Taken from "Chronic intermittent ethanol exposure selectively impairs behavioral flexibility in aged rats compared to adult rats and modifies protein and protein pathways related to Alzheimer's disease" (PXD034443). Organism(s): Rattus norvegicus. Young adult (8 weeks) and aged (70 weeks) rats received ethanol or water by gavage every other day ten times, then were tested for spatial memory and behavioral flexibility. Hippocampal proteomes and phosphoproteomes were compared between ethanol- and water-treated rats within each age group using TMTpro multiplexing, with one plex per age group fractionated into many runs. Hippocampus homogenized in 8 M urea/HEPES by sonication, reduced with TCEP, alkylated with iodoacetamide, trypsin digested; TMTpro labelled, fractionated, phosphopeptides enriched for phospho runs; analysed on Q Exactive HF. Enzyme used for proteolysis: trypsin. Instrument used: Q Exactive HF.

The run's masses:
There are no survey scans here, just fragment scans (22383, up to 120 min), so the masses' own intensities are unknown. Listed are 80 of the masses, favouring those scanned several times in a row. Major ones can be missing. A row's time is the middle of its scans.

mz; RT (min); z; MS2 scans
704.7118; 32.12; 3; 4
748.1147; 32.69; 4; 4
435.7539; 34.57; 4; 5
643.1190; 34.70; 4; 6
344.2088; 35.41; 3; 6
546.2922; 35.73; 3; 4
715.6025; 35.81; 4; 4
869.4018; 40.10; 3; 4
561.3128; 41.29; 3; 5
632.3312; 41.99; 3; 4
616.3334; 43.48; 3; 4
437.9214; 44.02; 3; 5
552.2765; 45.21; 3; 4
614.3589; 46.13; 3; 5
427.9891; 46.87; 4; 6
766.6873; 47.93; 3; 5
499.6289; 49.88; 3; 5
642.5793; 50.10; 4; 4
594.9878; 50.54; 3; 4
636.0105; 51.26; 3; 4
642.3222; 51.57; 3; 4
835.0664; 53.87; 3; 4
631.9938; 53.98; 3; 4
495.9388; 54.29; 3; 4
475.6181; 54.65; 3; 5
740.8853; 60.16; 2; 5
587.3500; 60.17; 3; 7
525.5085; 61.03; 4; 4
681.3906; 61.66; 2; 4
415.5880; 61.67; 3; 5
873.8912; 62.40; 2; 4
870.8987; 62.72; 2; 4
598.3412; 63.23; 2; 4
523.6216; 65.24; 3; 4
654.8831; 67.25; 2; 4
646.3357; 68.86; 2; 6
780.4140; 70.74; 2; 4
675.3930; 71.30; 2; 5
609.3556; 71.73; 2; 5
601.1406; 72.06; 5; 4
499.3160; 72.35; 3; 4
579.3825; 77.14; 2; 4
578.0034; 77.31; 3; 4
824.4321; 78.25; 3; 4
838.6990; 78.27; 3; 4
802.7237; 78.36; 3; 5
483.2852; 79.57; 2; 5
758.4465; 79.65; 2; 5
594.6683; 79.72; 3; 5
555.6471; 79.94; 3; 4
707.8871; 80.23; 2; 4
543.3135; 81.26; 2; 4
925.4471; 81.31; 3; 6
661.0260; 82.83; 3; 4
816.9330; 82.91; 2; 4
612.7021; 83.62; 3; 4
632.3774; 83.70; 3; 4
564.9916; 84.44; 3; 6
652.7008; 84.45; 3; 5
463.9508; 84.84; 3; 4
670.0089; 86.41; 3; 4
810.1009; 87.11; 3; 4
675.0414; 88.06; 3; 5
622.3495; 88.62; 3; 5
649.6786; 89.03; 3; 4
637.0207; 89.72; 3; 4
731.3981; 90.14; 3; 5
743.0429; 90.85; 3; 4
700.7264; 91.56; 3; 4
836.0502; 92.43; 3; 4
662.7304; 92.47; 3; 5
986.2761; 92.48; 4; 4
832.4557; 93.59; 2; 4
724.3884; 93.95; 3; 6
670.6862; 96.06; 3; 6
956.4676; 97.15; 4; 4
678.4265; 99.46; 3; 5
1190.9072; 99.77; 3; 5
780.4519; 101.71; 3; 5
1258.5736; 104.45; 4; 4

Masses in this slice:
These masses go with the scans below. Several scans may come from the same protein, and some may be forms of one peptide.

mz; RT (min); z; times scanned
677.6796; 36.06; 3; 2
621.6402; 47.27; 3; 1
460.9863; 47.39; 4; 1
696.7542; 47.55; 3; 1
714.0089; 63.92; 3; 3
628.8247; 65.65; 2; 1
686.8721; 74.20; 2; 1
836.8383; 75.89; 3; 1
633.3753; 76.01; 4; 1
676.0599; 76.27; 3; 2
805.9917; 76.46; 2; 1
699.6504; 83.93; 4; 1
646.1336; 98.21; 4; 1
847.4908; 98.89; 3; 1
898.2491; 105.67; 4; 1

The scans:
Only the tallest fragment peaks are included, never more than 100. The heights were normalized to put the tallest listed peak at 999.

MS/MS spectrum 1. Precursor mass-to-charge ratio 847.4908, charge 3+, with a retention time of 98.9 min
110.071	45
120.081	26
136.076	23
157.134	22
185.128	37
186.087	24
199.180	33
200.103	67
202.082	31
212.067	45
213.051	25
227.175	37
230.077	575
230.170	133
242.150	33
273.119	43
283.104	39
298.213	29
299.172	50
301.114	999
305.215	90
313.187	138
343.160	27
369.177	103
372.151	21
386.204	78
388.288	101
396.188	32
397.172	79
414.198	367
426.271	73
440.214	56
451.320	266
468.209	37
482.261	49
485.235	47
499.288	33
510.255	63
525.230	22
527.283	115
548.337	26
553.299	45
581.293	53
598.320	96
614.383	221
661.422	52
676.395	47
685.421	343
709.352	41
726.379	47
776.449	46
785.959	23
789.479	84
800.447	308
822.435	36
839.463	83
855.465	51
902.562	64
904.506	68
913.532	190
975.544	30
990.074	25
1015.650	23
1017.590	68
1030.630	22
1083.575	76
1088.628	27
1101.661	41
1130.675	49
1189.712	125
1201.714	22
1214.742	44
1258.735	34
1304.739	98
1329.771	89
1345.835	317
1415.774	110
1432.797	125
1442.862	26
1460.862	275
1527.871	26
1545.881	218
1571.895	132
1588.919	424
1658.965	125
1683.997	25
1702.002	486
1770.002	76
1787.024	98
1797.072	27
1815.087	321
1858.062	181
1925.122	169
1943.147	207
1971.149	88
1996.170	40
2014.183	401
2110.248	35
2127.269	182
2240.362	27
Fragment assignments:
  451.32 y_1
  614.38 y_2
  685.42 y_3
  800.45 y_4
  913.53 y_5
  1345.84 y_6
  1460.86 y_7
  1588.92 y_8
  1702.00 y_9
  1815.09 y_10
  1943.15 y_11
  2014.18 y_12
  2127.27 y_13
  2240.36 y_14
  230.08 b_2
  301.11 b_3
  414.20 b_4
  527.28 b_5
  598.32 b_6
  726.38 b_7
  839.46 b_8
  1442.86 y_7-H2O
  1571.90 y_8-NH3
  785.96 y_8-H2O^2
  1684.00 y_9-H2O
  1797.07 y_10-H2O
  1925.12 y_11-H2O
  1996.17 y_12-H2O
  2110.25 y_13-NH3
  212.07 b_2-H2O
  213.05 b_2-NH3
  283.10 b_3-H2O
  396.19 b_4-H2O
  397.17 b_4-NH3
  510.26 b_5-NH3
  581.29 b_6-NH3
  709.35 b_7-NH3
  822.44 b_8-NH3
  202.08 a_2
  273.12 a_3
  386.20 a_4
  499.29 a_5
  157.13 int(AL-CO)
  185.13 int(AL)
  186.09 int(NA)
  199.18 int(LL-CO)
  200.10 int(AQ)
  227.18 int(LL)
  242.15 int(QL)
  298.21 int(ALL)
  299.17 int(NAL)
  313.19 int(LAQ)
  426.27 int(LLAQ)
  548.34 int(DK(+304.21))
  661.42 int(DK(+304.21)L)
  676.40 int(QDK(+304.21))
  776.45 int(DK(+304.21)LD)
  789.48 int(IQDK(+304.21))
  136.08 immonium Y
  305.22 tag ion
Proposed peptides:
  DNALLAQLIQDK(+304.21)LDAYK(+304.21) (98%)
Source protein: Syntaxin-binding protein 1 (Stxbp1, P61765)

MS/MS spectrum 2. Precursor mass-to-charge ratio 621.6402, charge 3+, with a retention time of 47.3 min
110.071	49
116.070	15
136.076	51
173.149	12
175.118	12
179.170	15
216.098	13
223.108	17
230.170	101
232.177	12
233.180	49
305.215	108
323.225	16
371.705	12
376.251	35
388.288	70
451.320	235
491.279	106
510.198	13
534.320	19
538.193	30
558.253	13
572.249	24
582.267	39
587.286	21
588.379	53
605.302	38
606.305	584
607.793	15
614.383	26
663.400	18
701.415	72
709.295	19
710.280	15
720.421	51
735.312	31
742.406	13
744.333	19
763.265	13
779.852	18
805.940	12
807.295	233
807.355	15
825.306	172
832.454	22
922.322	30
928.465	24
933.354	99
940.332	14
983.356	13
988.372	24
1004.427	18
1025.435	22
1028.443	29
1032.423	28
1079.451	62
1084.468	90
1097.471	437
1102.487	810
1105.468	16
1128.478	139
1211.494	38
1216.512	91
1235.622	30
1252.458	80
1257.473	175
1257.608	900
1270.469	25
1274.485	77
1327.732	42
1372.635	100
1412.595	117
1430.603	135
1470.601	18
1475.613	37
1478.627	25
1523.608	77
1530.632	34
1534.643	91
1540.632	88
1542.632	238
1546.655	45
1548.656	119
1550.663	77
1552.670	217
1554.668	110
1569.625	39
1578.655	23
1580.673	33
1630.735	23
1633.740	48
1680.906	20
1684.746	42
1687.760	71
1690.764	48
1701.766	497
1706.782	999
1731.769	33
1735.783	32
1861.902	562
Fragment assignments:
  451.32 y_1
  663.40 y_3
  720.42 y_4
  928.47 y_6
  1257.61 y_9
  1372.64 y_10
  744.33 y_11^2
  376.25 b_1
  491.28 b_2
  606.31 b_3
  1412.60 b_11
  538.19 int(PTMGE(+21.98))
  305.22 tag ion
Proposed peptides:
  (+304.21)-ADDPTMGEGPDK(+304.21), carrying a sodium ion in place of a proton (+21.982 Da) at an undetermined site (90%)
Source protein: Syntaxin-binding protein 1 (Stxbp1, P61765)

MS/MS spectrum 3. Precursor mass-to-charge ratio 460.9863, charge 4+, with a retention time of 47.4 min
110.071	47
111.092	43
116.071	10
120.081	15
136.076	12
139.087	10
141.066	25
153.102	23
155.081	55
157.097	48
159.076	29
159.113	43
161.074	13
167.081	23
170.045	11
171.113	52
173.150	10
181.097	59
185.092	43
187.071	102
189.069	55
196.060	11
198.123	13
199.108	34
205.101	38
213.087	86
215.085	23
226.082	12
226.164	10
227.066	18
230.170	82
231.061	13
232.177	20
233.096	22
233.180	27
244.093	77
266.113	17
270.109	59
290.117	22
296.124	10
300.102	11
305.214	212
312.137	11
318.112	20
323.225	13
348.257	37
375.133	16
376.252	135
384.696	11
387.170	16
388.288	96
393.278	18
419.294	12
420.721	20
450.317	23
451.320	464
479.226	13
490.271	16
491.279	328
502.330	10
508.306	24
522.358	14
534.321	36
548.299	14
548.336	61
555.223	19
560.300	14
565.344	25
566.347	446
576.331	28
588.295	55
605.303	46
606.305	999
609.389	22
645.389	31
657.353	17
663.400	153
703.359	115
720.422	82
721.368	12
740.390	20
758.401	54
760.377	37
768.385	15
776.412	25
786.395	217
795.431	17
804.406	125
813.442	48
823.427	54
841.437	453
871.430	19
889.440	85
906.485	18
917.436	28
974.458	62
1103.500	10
Against scan 2, this peptide measures about 21.98 Da lighter. Recurring here: that scan's b_1, b_2, b_3, y_1, y_3 and y_4. Moved by the same mass: scan 2's y_6 to 906.49.
Fragment assignments:
  451.32 y_1
  226.16 y_1^2
  566.35 y_2
  663.40 y_3
  720.42 y_4
  906.49 y_6
  376.25 b_1
  491.28 b_2
  606.31 b_3
  703.36 b_4
  804.41 b_5
  548.34 y_2-H2O
  645.39 y_3-H2O
  588.30 b_3-H2O
  786.40 b_5-H2O
  917.44 b_6-H2O
  974.46 b_7-H2O
  1103.50 b_8-H2O
  348.26 a_1
  776.41 a_5
  155.08 int(GP)
  159.08 int(GE-CO)
  161.07 int(MG-CO)
  171.11 int(PT-CO)
  181.10 int(PT-H2O)
  185.09 int(DP-CO)
  187.07 int(GE)
  189.07 int(MG)
  199.11 int(PT)
  205.10 int(TM-CO)
  213.09 int(DP)
  215.09 int(TM-H2O)
  226.08 int(GEG-H2O)
  231.06 int(DD)
  233.10 int(TM)
  244.09 int(GEG)
  270.11 int(GPD)
  290.12 int(TMG)
  300.10 int(MGE-H2O)
  318.11 int(MGE)
  375.13 int(MGEG)
  387.17 int(PTMG)
  305.21 tag ion
Proposed peptides:
  (+304.21)-ADDPTMGEGPDK(+304.21) (99%)
Source protein: Syntaxin-binding protein 1 (Stxbp1, P61765)

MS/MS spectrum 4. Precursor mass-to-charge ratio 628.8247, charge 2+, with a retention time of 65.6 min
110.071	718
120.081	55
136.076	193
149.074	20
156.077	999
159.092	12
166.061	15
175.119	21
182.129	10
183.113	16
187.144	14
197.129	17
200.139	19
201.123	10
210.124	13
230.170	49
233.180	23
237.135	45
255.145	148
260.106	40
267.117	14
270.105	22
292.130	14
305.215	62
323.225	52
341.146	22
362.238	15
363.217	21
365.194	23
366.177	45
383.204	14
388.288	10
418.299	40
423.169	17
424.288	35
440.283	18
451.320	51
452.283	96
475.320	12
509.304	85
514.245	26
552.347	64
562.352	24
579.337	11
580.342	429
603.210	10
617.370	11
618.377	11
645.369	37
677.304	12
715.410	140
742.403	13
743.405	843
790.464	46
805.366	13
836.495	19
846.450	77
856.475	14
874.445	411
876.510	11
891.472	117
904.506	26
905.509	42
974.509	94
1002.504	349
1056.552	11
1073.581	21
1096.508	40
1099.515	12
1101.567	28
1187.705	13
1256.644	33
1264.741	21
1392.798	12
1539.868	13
Fragment assignments: no ion series assigned
Proposed peptides: none found

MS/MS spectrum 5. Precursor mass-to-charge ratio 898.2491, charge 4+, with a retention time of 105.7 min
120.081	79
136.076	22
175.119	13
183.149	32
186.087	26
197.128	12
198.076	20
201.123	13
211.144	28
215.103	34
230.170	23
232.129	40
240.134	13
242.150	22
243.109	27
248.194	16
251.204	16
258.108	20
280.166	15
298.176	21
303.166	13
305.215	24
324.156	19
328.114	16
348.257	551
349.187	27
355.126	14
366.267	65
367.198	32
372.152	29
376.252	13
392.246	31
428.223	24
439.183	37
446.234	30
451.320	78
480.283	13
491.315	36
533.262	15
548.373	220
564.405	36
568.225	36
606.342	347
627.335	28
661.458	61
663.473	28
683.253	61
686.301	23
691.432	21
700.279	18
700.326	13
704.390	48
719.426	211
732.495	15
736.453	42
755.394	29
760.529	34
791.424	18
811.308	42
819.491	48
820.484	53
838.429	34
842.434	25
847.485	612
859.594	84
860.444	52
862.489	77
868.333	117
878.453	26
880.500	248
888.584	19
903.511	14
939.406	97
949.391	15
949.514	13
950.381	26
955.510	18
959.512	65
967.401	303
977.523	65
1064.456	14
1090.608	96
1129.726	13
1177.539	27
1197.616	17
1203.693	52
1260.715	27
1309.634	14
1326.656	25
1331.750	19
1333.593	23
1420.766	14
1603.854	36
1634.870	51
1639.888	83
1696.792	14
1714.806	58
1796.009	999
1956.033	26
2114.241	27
Fragment assignments:
  451.32 y_1
  548.37 y_2
  661.46 y_3
  760.53 y_4
  888.58 y_5
  1129.73 y_8
  704.39 b_4
  791.42 b_5
  878.45 b_6
  977.52 b_7
  1090.61 b_8
  1203.69 b_9
  1260.72 b_10
  1331.75 b_11
  1603.85 b_14
  860.44 b_6-H2O
  959.51 b_7-H2O
  1956.03 b_17-H2O
  305.22 tag ion
Proposed peptides:
  (+304.21)-NEGVSSVLLGASNAEQLMENIGAIQVLPK(+304.21) (90%)
Source protein: Voltage-gated potassium channel subunit beta-2 (Kcnab2, P62483)

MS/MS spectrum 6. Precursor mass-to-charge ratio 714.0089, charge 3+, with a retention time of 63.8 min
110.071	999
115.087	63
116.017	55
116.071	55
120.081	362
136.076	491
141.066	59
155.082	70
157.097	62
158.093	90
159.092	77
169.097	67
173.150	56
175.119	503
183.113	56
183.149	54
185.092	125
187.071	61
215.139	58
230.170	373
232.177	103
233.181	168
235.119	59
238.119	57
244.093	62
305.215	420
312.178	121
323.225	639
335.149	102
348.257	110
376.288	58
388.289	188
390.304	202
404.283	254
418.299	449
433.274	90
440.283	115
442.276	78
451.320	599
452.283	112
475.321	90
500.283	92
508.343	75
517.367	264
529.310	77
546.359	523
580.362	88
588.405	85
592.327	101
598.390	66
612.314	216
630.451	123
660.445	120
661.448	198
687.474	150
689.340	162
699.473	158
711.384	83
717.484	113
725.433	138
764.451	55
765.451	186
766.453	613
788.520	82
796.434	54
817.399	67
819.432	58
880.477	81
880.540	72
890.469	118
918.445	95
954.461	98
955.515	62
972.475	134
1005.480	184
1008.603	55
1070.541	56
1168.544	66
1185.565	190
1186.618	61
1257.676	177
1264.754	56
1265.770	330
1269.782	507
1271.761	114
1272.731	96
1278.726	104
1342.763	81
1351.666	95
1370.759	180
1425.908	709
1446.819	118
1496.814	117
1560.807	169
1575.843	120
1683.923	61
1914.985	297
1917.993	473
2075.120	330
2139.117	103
Fragment assignments:
  175.12 y_1
  442.28 y_4
  529.31 y_5
  689.34 y_6
  817.40 y_7
  918.45 y_8
  1005.48 y_9
  1168.54 y_10
  452.28 b_1
  612.31 b_2
  711.38 b_3
  972.48 b_6
  158.09 y_1-NH3
  954.46 b_6-H2O
  120.08 immonium F
  136.08 immonium Y
  305.22 tag ion
Proposed peptides:
  (+304.21)-FC(+57.02)VSSSYSTQC(+57.02)SGPLR (99%)
Source protein: Adhesion G protein-coupled receptor B1 (Adgrb1, C0HL12)

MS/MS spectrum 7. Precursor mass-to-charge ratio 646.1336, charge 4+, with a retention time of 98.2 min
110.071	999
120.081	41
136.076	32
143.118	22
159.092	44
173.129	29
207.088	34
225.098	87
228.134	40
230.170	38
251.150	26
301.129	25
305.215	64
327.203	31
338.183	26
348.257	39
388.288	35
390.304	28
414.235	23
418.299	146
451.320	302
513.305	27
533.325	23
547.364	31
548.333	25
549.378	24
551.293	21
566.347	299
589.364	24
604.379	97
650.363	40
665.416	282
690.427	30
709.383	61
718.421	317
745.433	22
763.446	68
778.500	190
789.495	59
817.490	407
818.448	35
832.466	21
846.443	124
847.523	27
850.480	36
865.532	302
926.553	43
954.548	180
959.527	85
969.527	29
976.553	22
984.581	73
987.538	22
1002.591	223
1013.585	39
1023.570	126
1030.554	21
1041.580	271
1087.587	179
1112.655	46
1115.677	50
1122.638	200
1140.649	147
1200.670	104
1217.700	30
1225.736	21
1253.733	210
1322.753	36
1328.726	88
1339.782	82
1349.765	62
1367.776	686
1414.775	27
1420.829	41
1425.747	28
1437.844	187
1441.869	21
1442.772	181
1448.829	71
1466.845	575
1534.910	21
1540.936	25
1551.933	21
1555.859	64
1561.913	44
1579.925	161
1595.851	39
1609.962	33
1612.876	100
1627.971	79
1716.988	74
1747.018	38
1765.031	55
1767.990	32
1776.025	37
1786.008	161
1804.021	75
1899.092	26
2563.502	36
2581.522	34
Fragment assignments:
  451.32 y_1
  566.35 y_2
  665.42 y_3
  778.50 y_4
  865.53 y_5
  1002.59 y_6
  1115.68 y_7
  1441.87 y_10
  1540.94 y_11
  1627.97 y_12
  1765.03 y_13
  418.30 b_1
  604.38 b_2
  718.42 b_3
  817.49 b_4
  954.55 b_5
  1041.58 b_6
  1140.65 b_7
  1253.73 b_8
  1367.78 b_9
  1466.85 b_10
  1579.93 b_11
  1716.99 b_12
  1804.02 b_13
  548.33 y_2-H2O
  847.52 y_5-H2O
  984.58 y_6-H2O
  1609.96 y_12-H2O
  1747.02 y_13-H2O
  1023.57 b_6-H2O
  1122.64 b_7-H2O
  1349.77 b_9-H2O
  1448.83 b_10-H2O
  1561.91 b_11-H2O
  850.48 b_12-NH3^2
  1786.01 b_13-H2O
  1899.09 b_14-H2O
  390.30 a_1
  690.43 a_3
  789.50 a_4
  926.55 a_5
  1013.59 a_6
  1112.66 a_7
  1225.74 a_8
  1339.78 a_9
  1551.93 a_11
  1776.03 a_13
  2581.52 parent
  207.09 int(HS-H2O)
  225.10 int(HS)
  228.13 int(LN)
  251.15 int(LH)
  301.13 int(WN)
  327.20 int(VLN)
  338.18 int(LHS)
  414.24 int(SVLN)
  110.07 immonium H
  159.09 immonium W
  305.22 tag ion
Proposed peptides:
  (+304.21)-IWNVHSVLNVLHSLVDK(+304.21) (99%)
Source protein: Eukaryotic translation initiation factor 3 subunit L (Eif3l, A0A8I5ZLD0)

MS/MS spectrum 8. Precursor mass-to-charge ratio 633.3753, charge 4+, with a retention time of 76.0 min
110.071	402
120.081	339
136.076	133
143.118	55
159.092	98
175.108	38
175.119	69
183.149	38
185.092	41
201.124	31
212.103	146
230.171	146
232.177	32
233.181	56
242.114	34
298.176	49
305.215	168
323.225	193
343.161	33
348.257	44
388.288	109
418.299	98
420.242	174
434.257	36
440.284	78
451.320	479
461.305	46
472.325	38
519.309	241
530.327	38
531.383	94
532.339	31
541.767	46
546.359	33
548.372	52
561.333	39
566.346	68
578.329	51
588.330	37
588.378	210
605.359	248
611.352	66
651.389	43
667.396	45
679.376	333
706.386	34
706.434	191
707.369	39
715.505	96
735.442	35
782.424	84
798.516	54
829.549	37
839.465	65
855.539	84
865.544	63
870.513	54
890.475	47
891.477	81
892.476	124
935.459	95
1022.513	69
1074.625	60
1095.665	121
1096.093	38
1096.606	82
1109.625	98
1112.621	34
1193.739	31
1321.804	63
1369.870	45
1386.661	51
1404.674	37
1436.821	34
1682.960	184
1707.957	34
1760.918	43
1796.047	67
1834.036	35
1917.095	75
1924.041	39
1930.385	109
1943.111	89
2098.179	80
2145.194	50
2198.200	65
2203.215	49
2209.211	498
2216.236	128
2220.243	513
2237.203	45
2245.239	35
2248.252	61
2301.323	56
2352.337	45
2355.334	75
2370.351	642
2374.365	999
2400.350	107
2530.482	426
Fragment assignments:
  451.32 y_1
  588.38 y_2
  735.44 y_3
  1096.61 y_6
  1436.82 y_9
  434.26 b_1
  1193.74 b_5
  1321.80 b_6
  1682.96 b_9
  1796.05 b_10
  1943.11 b_11
  2530.48 parent
  110.07 immonium H
  120.08 immonium F
  305.22 tag ion
Proposed peptides:
  (+304.21)-EK(+304.21)VEVQLPELFHK(+304.21) + a sodium ion in place of a proton (+21.982 Da) (site open) (75%)
  none of these (25%)
Source protein: Voltage-gated potassium channel subunit beta-2 (Kcnab2, P62483), if the peptide is right

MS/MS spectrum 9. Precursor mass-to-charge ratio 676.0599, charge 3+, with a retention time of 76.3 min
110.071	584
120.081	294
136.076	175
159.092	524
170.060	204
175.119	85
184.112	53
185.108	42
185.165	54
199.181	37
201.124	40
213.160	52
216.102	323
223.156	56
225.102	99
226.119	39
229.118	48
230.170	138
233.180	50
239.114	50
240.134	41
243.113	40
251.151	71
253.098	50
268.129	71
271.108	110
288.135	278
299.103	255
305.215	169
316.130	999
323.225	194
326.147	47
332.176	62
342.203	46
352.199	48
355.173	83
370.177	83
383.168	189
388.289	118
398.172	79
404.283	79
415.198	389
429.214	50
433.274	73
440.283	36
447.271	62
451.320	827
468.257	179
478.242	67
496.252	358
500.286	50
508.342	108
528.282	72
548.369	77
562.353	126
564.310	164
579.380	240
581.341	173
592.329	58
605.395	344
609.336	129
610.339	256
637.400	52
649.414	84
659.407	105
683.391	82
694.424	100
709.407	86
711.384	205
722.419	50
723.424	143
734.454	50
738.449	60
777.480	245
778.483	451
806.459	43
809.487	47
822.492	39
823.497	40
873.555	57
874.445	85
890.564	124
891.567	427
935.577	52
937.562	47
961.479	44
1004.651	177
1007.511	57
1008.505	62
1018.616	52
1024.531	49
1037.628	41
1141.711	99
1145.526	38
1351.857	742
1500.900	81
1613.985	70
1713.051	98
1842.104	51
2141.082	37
Fragment assignments:
  451.32 y_1
  579.38 y_2
  777.48 y_4
  890.56 y_5
  316.13 b_2
  415.20 b_3
  528.28 b_4
  562.35 y_2-NH3
  659.41 y_3-NH3
  288.14 a_2
  500.29 a_4
  326.15 int(STH)
  342.20 int(EVL)
  352.20 int(THI)
  383.17 int(GSTH)
  110.07 immonium H
  159.09 immonium W
  305.22 tag ion
Proposed peptides:
  WEVLIGSTHILTPQK(+304.21) (99%)
Source protein: Syntaxin-binding protein 1 (Stxbp1, P61765)

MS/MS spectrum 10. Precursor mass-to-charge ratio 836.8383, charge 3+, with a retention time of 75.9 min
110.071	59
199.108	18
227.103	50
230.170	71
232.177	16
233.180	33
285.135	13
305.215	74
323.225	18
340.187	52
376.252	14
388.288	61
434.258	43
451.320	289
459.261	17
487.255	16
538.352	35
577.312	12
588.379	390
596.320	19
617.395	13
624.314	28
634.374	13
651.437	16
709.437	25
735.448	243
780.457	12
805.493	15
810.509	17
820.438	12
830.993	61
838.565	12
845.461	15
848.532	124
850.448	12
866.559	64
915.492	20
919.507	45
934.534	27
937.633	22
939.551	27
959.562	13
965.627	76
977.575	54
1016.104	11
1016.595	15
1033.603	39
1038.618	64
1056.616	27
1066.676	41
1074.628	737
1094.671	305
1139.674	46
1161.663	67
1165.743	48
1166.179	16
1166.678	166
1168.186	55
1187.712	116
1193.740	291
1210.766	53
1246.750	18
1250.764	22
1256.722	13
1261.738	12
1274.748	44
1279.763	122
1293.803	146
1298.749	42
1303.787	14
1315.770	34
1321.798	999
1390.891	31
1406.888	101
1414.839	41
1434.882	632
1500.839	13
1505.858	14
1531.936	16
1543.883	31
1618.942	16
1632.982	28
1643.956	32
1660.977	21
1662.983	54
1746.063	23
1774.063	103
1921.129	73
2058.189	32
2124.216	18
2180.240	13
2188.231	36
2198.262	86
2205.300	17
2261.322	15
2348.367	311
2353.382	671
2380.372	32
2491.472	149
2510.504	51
Fragment assignments:
  451.32 y_1
  588.38 y_2
  735.45 y_3
  848.53 y_4
  977.58 y_5
  1074.63 y_6
  1187.71 y_7
  1315.77 y_8
  1414.84 y_9
  1543.88 y_10
  434.26 b_1
  866.56 b_2
  965.63 b_3
  1094.67 b_4
  1193.74 b_5
  1321.80 b_6
  1434.88 b_7
  1531.94 b_8
  1660.98 b_9
  830.99 b_9^2
  1774.06 b_10
  1921.13 b_11
  2058.19 b_12
  959.56 y_5-H2O
  1056.62 y_6-H2O
  1298.75 y_8-NH3
  1303.79 b_6-H2O
  709.44 b_7-NH3^2
  1643.96 b_9-NH3
  838.57 a_2
  937.63 a_3
  1066.68 a_4
  1165.74 a_5
  1293.80 a_6
  1406.89 a_7
  1632.98 a_9
  1746.06 a_10
  199.11 int(PE-CO)
  227.10 int(PE)
  285.14 int(FH)
  340.19 int(LPE)
  487.26 int(PELF)
  624.31 int(PELFH)
  110.07 immonium H
  305.22 tag ion
Proposed peptides:
  (+304.21)-EK(+304.21)VEVQLPELFHK(+304.21) (99%)
Source protein: Voltage-gated potassium channel subunit beta-2 (Kcnab2, P62483)

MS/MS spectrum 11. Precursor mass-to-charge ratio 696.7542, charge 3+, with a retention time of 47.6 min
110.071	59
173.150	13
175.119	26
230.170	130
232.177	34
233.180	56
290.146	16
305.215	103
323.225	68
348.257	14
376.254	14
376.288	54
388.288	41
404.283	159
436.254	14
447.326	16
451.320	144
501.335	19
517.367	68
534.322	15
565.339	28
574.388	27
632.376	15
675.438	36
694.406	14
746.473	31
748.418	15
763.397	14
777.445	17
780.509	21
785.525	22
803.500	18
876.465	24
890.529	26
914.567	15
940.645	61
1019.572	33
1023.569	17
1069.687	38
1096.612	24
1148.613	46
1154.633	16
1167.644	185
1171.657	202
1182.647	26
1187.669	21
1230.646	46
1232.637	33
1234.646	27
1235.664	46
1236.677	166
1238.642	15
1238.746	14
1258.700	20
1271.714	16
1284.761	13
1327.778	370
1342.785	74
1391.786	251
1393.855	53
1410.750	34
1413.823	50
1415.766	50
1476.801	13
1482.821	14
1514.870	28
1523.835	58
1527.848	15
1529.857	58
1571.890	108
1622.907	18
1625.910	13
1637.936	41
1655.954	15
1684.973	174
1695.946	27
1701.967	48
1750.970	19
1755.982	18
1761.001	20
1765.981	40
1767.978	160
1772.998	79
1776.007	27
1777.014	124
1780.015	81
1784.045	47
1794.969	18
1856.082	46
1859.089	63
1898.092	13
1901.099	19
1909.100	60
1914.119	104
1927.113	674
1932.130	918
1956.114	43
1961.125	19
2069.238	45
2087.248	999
Fragment assignments:
  451.32 y_1
  940.65 y_3
  1069.69 y_4
  1342.79 y_7
  1413.82 y_8
  1514.87 y_9
  1571.89 y_10
  1684.97 y_11
  404.28 b_1
  517.37 b_2
  574.39 b_3
  675.44 b_4
  746.47 b_5
  803.50 b_6
  890.53 b_7
  1019.57 b_8
  1148.61 b_9
  1637.94 b_11
  777.45 y_10-H2O^2
  376.29 a_1
  305.22 tag ion
Proposed peptides:
  (+304.21)-VLGTAGSEEGK(+304.21)K(+304.21) (99%)
Source protein: Quinone oxidoreductase (Cryz, Q6AYT0)

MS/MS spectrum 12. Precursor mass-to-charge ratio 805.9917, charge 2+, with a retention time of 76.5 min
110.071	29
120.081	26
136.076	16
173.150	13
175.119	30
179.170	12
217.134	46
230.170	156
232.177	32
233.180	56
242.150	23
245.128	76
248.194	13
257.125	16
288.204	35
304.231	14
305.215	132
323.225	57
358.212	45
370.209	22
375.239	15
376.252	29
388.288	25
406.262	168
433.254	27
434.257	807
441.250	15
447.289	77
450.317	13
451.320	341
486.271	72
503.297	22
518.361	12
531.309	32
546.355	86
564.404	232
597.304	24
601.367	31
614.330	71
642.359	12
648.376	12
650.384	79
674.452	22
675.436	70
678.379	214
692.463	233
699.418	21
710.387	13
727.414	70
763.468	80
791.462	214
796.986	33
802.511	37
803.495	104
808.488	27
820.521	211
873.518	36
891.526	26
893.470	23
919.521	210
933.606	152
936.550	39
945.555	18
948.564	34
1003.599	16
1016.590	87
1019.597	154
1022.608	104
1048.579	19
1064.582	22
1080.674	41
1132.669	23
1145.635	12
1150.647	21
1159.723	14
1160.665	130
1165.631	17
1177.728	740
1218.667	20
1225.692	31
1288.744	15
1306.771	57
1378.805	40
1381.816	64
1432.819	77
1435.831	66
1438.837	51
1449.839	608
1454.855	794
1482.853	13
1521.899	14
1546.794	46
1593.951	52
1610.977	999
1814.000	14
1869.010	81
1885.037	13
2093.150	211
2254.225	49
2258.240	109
Fragment assignments:
  451.32 y_1
  564.40 y_2
  692.46 y_3
  820.52 y_4
  933.61 y_5
  1080.67 y_6
  1177.73 y_7
  434.26 b_1
  531.31 b_2
  678.38 b_3
  791.46 b_4
  919.52 b_5
  1160.67 b_7
  674.45 y_3-H2O
  675.44 y_3-NH3
  802.51 y_4-H2O
  803.50 y_4-NH3
  406.26 a_1
  650.38 a_3
  763.47 a_4
  891.53 a_5
  1132.67 a_7
  796.99 parent-H2O^2
  1610.98 parent
  217.13 int(PF-CO)
  242.15 int(LQ)
  245.13 int(PF)
  257.13 int(QQ)
  358.21 int(PFL)
  370.21 int(LQQ)
  486.27 int(PFLQ)
  614.33 int(PFLQQ)
  727.41 int(PFLQQL)
  120.08 immonium F
  305.22 tag ion
Proposed peptides:
  (+304.21)-EPFLQQLK(+304.21) (99%)
Source protein: Eukaryotic translation initiation factor 3 subunit L (Eif3l, A0A8I5ZLD0)

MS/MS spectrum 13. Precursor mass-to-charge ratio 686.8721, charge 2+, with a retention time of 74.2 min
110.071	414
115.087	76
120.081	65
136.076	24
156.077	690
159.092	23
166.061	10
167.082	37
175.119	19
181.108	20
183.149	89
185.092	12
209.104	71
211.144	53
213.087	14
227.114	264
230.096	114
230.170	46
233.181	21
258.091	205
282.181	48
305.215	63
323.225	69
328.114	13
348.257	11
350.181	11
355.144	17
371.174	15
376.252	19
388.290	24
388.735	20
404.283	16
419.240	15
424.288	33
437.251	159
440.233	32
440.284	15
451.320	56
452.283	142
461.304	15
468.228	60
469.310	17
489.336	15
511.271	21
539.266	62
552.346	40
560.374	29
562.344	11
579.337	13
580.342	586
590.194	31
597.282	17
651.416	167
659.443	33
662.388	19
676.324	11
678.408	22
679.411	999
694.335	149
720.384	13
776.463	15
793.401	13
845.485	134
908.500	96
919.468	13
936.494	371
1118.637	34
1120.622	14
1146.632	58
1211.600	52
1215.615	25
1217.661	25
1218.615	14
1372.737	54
Fragment assignments:
  156.08 y_1
  227.11 y_2
  437.25 y_4
  597.28 y_5
  694.34 y_6
  793.40 y_7
  452.28 b_1
  580.34 b_2
  679.41 b_3
  776.46 b_4
  936.49 b_5
  1146.63 b_7
  1217.66 b_8
  209.10 y_2-H2O
  419.24 y_4-H2O
  662.39 b_3-NH3
  919.47 b_5-NH3
  424.29 a_1
  552.35 a_2
  651.42 a_3
  908.50 a_5
  1118.64 a_7
  1372.74 parent
  183.15 int(PL-CO)
  211.14 int(PL)
  230.10 int(PC(+57.02)-CO)
  258.09 int(PC(+57.02))
  282.18 int(PLA)
  355.14 int(PC(+57.02)P)
  371.17 int(C(+57.02)PL)
  468.23 int(PC(+57.02)PL)
  539.27 int(PC(+57.02)PLA)
  110.07 immonium H
  120.08 immonium F
  305.22 tag ion
Proposed peptides:
  (+304.21)-FQVPC(+57.02)PLAH (99%)
Source protein: Sodium-coupled neutral amino acid transporter 3 (Slc38a3, Q9JHZ9)

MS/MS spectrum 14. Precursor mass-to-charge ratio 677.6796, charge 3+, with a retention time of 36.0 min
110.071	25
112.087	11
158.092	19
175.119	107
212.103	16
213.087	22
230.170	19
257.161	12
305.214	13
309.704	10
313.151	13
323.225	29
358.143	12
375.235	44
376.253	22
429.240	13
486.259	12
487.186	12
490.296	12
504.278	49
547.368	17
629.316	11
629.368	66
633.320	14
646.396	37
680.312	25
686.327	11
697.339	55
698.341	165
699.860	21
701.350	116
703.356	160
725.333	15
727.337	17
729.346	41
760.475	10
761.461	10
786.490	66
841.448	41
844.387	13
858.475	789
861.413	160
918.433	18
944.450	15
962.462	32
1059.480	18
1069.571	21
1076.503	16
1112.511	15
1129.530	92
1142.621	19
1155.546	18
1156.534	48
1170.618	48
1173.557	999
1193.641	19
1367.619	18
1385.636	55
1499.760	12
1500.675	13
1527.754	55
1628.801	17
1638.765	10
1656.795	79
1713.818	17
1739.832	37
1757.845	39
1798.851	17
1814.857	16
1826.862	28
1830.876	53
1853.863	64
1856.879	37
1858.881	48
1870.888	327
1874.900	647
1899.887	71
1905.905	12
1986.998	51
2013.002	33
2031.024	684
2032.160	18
Fragment assignments:
  175.12 y_1
  375.24 y_3
  504.28 y_4
  633.32 y_5
  861.41 y_7
  962.46 y_8
  1076.50 y_9
  1173.56 y_10
  1385.64 y_12
  376.25 b_1
  490.30 b_2
  646.40 b_3
  858.48 b_5
  1069.57 b_7
  1170.62 b_8
  699.86 b_10^2
  1527.75 b_11
  1656.80 b_12
  1757.85 b_13
  158.09 y_1-NH3
  257.16 y_2-NH3
  844.39 y_7-NH3
  944.45 y_8-H2O
  1059.48 y_9-NH3
  1155.55 y_10-H2O
  1156.53 y_10-NH3
  1367.62 y_12-H2O
  629.37 b_3-NH3
  841.45 b_5-NH3
  1739.83 b_13-H2O
  1142.62 a_8
  1499.76 a_11
  1628.80 a_12
  2031.02 parent
  212.10 int(PN)
  213.09 int(PD)
  313.15 int(PNT)
  358.14 int(PME)
  487.19 int(PMEE)
  112.09 immonium R-NH3
  305.21 tag ion
Proposed peptides:
  (+304.21)-ANRPDPNTPMEETVR (99%)
Source protein: Voltage-gated potassium channel subunit beta-2 (Kcnab2, P62483)

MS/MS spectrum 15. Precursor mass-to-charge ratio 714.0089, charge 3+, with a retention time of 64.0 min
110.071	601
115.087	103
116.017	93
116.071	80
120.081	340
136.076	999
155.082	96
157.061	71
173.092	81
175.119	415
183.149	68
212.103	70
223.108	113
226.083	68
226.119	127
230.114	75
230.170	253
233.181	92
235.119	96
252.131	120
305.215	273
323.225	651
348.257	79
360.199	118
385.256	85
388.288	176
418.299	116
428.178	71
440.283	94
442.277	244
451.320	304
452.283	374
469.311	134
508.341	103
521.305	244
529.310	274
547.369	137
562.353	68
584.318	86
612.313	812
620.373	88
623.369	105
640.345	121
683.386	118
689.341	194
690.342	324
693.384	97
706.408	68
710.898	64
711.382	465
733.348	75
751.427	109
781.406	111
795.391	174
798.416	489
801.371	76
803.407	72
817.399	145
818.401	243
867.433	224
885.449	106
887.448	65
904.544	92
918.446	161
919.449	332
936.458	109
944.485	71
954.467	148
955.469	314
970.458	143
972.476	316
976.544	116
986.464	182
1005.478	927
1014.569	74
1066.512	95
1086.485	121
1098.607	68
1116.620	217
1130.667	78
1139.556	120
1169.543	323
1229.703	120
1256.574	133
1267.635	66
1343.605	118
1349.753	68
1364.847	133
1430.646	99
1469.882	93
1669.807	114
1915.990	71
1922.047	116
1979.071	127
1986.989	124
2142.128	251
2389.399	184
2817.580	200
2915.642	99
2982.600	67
The same precursor as scan 6 and at about the same time. Recurring here: that scan's b_6, y_1, y_4, y_5, y_6, y_7, y_8 and y_9.
Fragment assignments:
  175.12 y_1
  385.26 y_3
  442.28 y_4
  529.31 y_5
  689.34 y_6
  817.40 y_7
  918.45 y_8
  1005.48 y_9
  452.28 b_1
  612.31 b_2
  711.38 b_3
  798.42 b_4
  885.45 b_5
  972.48 b_6
  867.43 b_5-H2O
  954.47 b_6-H2O
  584.32 a_2
  683.39 a_3
  944.49 a_6
  120.08 immonium F
  136.08 immonium Y
  305.22 tag ion
Proposed peptides:
  (+304.21)-FC(+57.02)VSSSYSTQC(+57.02)SGPLR (99%)
Source protein: Adhesion G protein-coupled receptor B1 (Adgrb1, C0HL12)

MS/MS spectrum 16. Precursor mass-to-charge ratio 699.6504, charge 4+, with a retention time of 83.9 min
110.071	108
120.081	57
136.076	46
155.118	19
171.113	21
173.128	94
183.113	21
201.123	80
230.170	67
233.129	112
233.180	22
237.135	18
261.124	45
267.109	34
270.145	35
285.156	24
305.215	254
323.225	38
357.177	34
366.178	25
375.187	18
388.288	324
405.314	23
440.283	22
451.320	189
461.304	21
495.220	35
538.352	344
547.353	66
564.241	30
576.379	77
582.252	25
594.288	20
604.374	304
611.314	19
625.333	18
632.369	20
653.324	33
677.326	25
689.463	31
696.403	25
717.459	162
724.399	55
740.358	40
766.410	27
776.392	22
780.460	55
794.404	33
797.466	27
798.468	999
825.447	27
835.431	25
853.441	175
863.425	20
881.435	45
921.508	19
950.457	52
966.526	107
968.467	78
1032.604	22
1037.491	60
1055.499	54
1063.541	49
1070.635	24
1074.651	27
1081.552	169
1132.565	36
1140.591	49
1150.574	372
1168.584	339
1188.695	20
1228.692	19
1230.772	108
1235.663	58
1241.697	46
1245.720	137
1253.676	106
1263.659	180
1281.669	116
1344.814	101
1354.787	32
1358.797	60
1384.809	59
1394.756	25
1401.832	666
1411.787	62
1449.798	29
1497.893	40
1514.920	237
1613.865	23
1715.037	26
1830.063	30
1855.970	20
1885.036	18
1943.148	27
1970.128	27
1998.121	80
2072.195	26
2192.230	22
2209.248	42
Fragment assignments:
  451.32 y_1
  538.35 y_2
  798.47 y_4
  1230.77 y_5
  1344.81 y_6
  1401.83 y_7
  1514.92 y_8
  1715.04 y_10
  1830.06 y_11
  1943.15 y_12
  2072.20 y_13
  2209.25 y_14
  201.12 b_2
  375.19 b_4
  724.40 b_7
  853.44 b_8
  966.53 b_9
  1081.55 b_10
  1168.58 b_11
  1281.67 b_12
  1394.76 b_13
  1998.12 b_16
  780.46 y_4-H2O
  1384.81 y_7-NH3
  1497.89 y_8-NH3
  2192.23 y_14-NH3
  1245.72 y_17-H2O^2
  183.11 b_2-H2O
  270.15 b_3-H2O
  357.18 b_4-H2O
  835.43 b_8-H2O
  1063.54 b_10-H2O
  1150.57 b_11-H2O
  1263.66 b_12-H2O
  173.13 a_2
  696.40 a_7
  825.45 a_8
  1140.59 a_11
  1253.68 a_12
  1970.13 a_16
  171.11 int(LG)
  233.13 int(PY-CO)
  237.14 int(VH)
  261.12 int(PY)
  267.11 int(HE)
  285.16 int(LGN)
  366.18 int(VHE)
  495.22 int(HEID)
  547.35 int(NK(+304.21))
  604.37 int(GNK(+304.21))
  717.46 int(LGNK(+304.21))
  110.07 immonium H
  136.08 immonium Y
  305.22 tag ion
Proposed peptides:
  LSSSIVHEIDSILGNK(+304.21)PYSK(+304.21) (99%)
Source protein: Voltage-gated potassium channel subunit beta-2 (Kcnab2, P62483)

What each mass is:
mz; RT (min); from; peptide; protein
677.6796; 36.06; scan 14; (+304.21)-ANRPDPNTPMEETVR; Kcnab2
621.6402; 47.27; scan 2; (+304.21)-ADDPTMGEGPDK(+304.21) with a sodium ion in place of a proton (+21.982 Da) (unlocalised); Stxbp1
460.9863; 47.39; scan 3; (+304.21)-ADDPTMGEGPDK(+304.21); Stxbp1
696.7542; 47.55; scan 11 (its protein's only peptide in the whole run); (+304.21)-VLGTAGSEEGK(+304.21)K(+304.21); Cryz (rests on one peptide)
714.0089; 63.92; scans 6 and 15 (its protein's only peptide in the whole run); (+304.21)-FC(+57.02)VSSSYSTQC(+57.02)SGPLR; Adgrb1 (rests on one peptide)
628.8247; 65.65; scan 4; unknown; -
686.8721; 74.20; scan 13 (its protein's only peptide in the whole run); (+304.21)-FQVPC(+57.02)PLAH; Slc38a3 (rests on one peptide)
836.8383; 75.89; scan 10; (+304.21)-EK(+304.21)VEVQLPELFHK(+304.21); Kcnab2
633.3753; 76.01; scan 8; (+304.21)-EK(+304.21)VEVQLPELFHK(+304.21) + a sodium ion in place of a proton (+21.982 Da) (site open) (uncertain); Kcnab2, if the peptide is right
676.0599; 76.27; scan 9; WEVLIGSTHILTPQK(+304.21); Stxbp1
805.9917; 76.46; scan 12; (+304.21)-EPFLQQLK(+304.21); Eif3l
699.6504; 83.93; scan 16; LSSSIVHEIDSILGNK(+304.21)PYSK(+304.21); Kcnab2
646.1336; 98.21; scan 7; (+304.21)-IWNVHSVLNVLHSLVDK(+304.21); Eif3l
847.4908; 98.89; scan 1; DNALLAQLIQDK(+304.21)LDAYK(+304.21); Stxbp1
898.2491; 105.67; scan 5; (+304.21)-NEGVSSVLLGASNAEQLMENIGAIQVLPK(+304.21); Kcnab2

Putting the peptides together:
- Scans 1, 2, 3 and 9: 3 peptides of Syntaxin-binding protein 1 (Stxbp1, P61765). These scans cover residues 197-225 and 563-577 of its 594 residues.
- Scans 5, 10, 14 and 16: 4 peptides of Voltage-gated potassium channel subunit beta-2 (Kcnab2, P62483). These scans cover residues 157-171, 223-235 and 314-362 of its 367 residues. Scan 8 may belong here too.
- Scans 7 and 12: 2 peptides of Eukaryotic translation initiation factor 3 subunit L (Eif3l, A0A8I5ZLD0). These scans cover residues 278-294 and 495-502 of its 621 residues.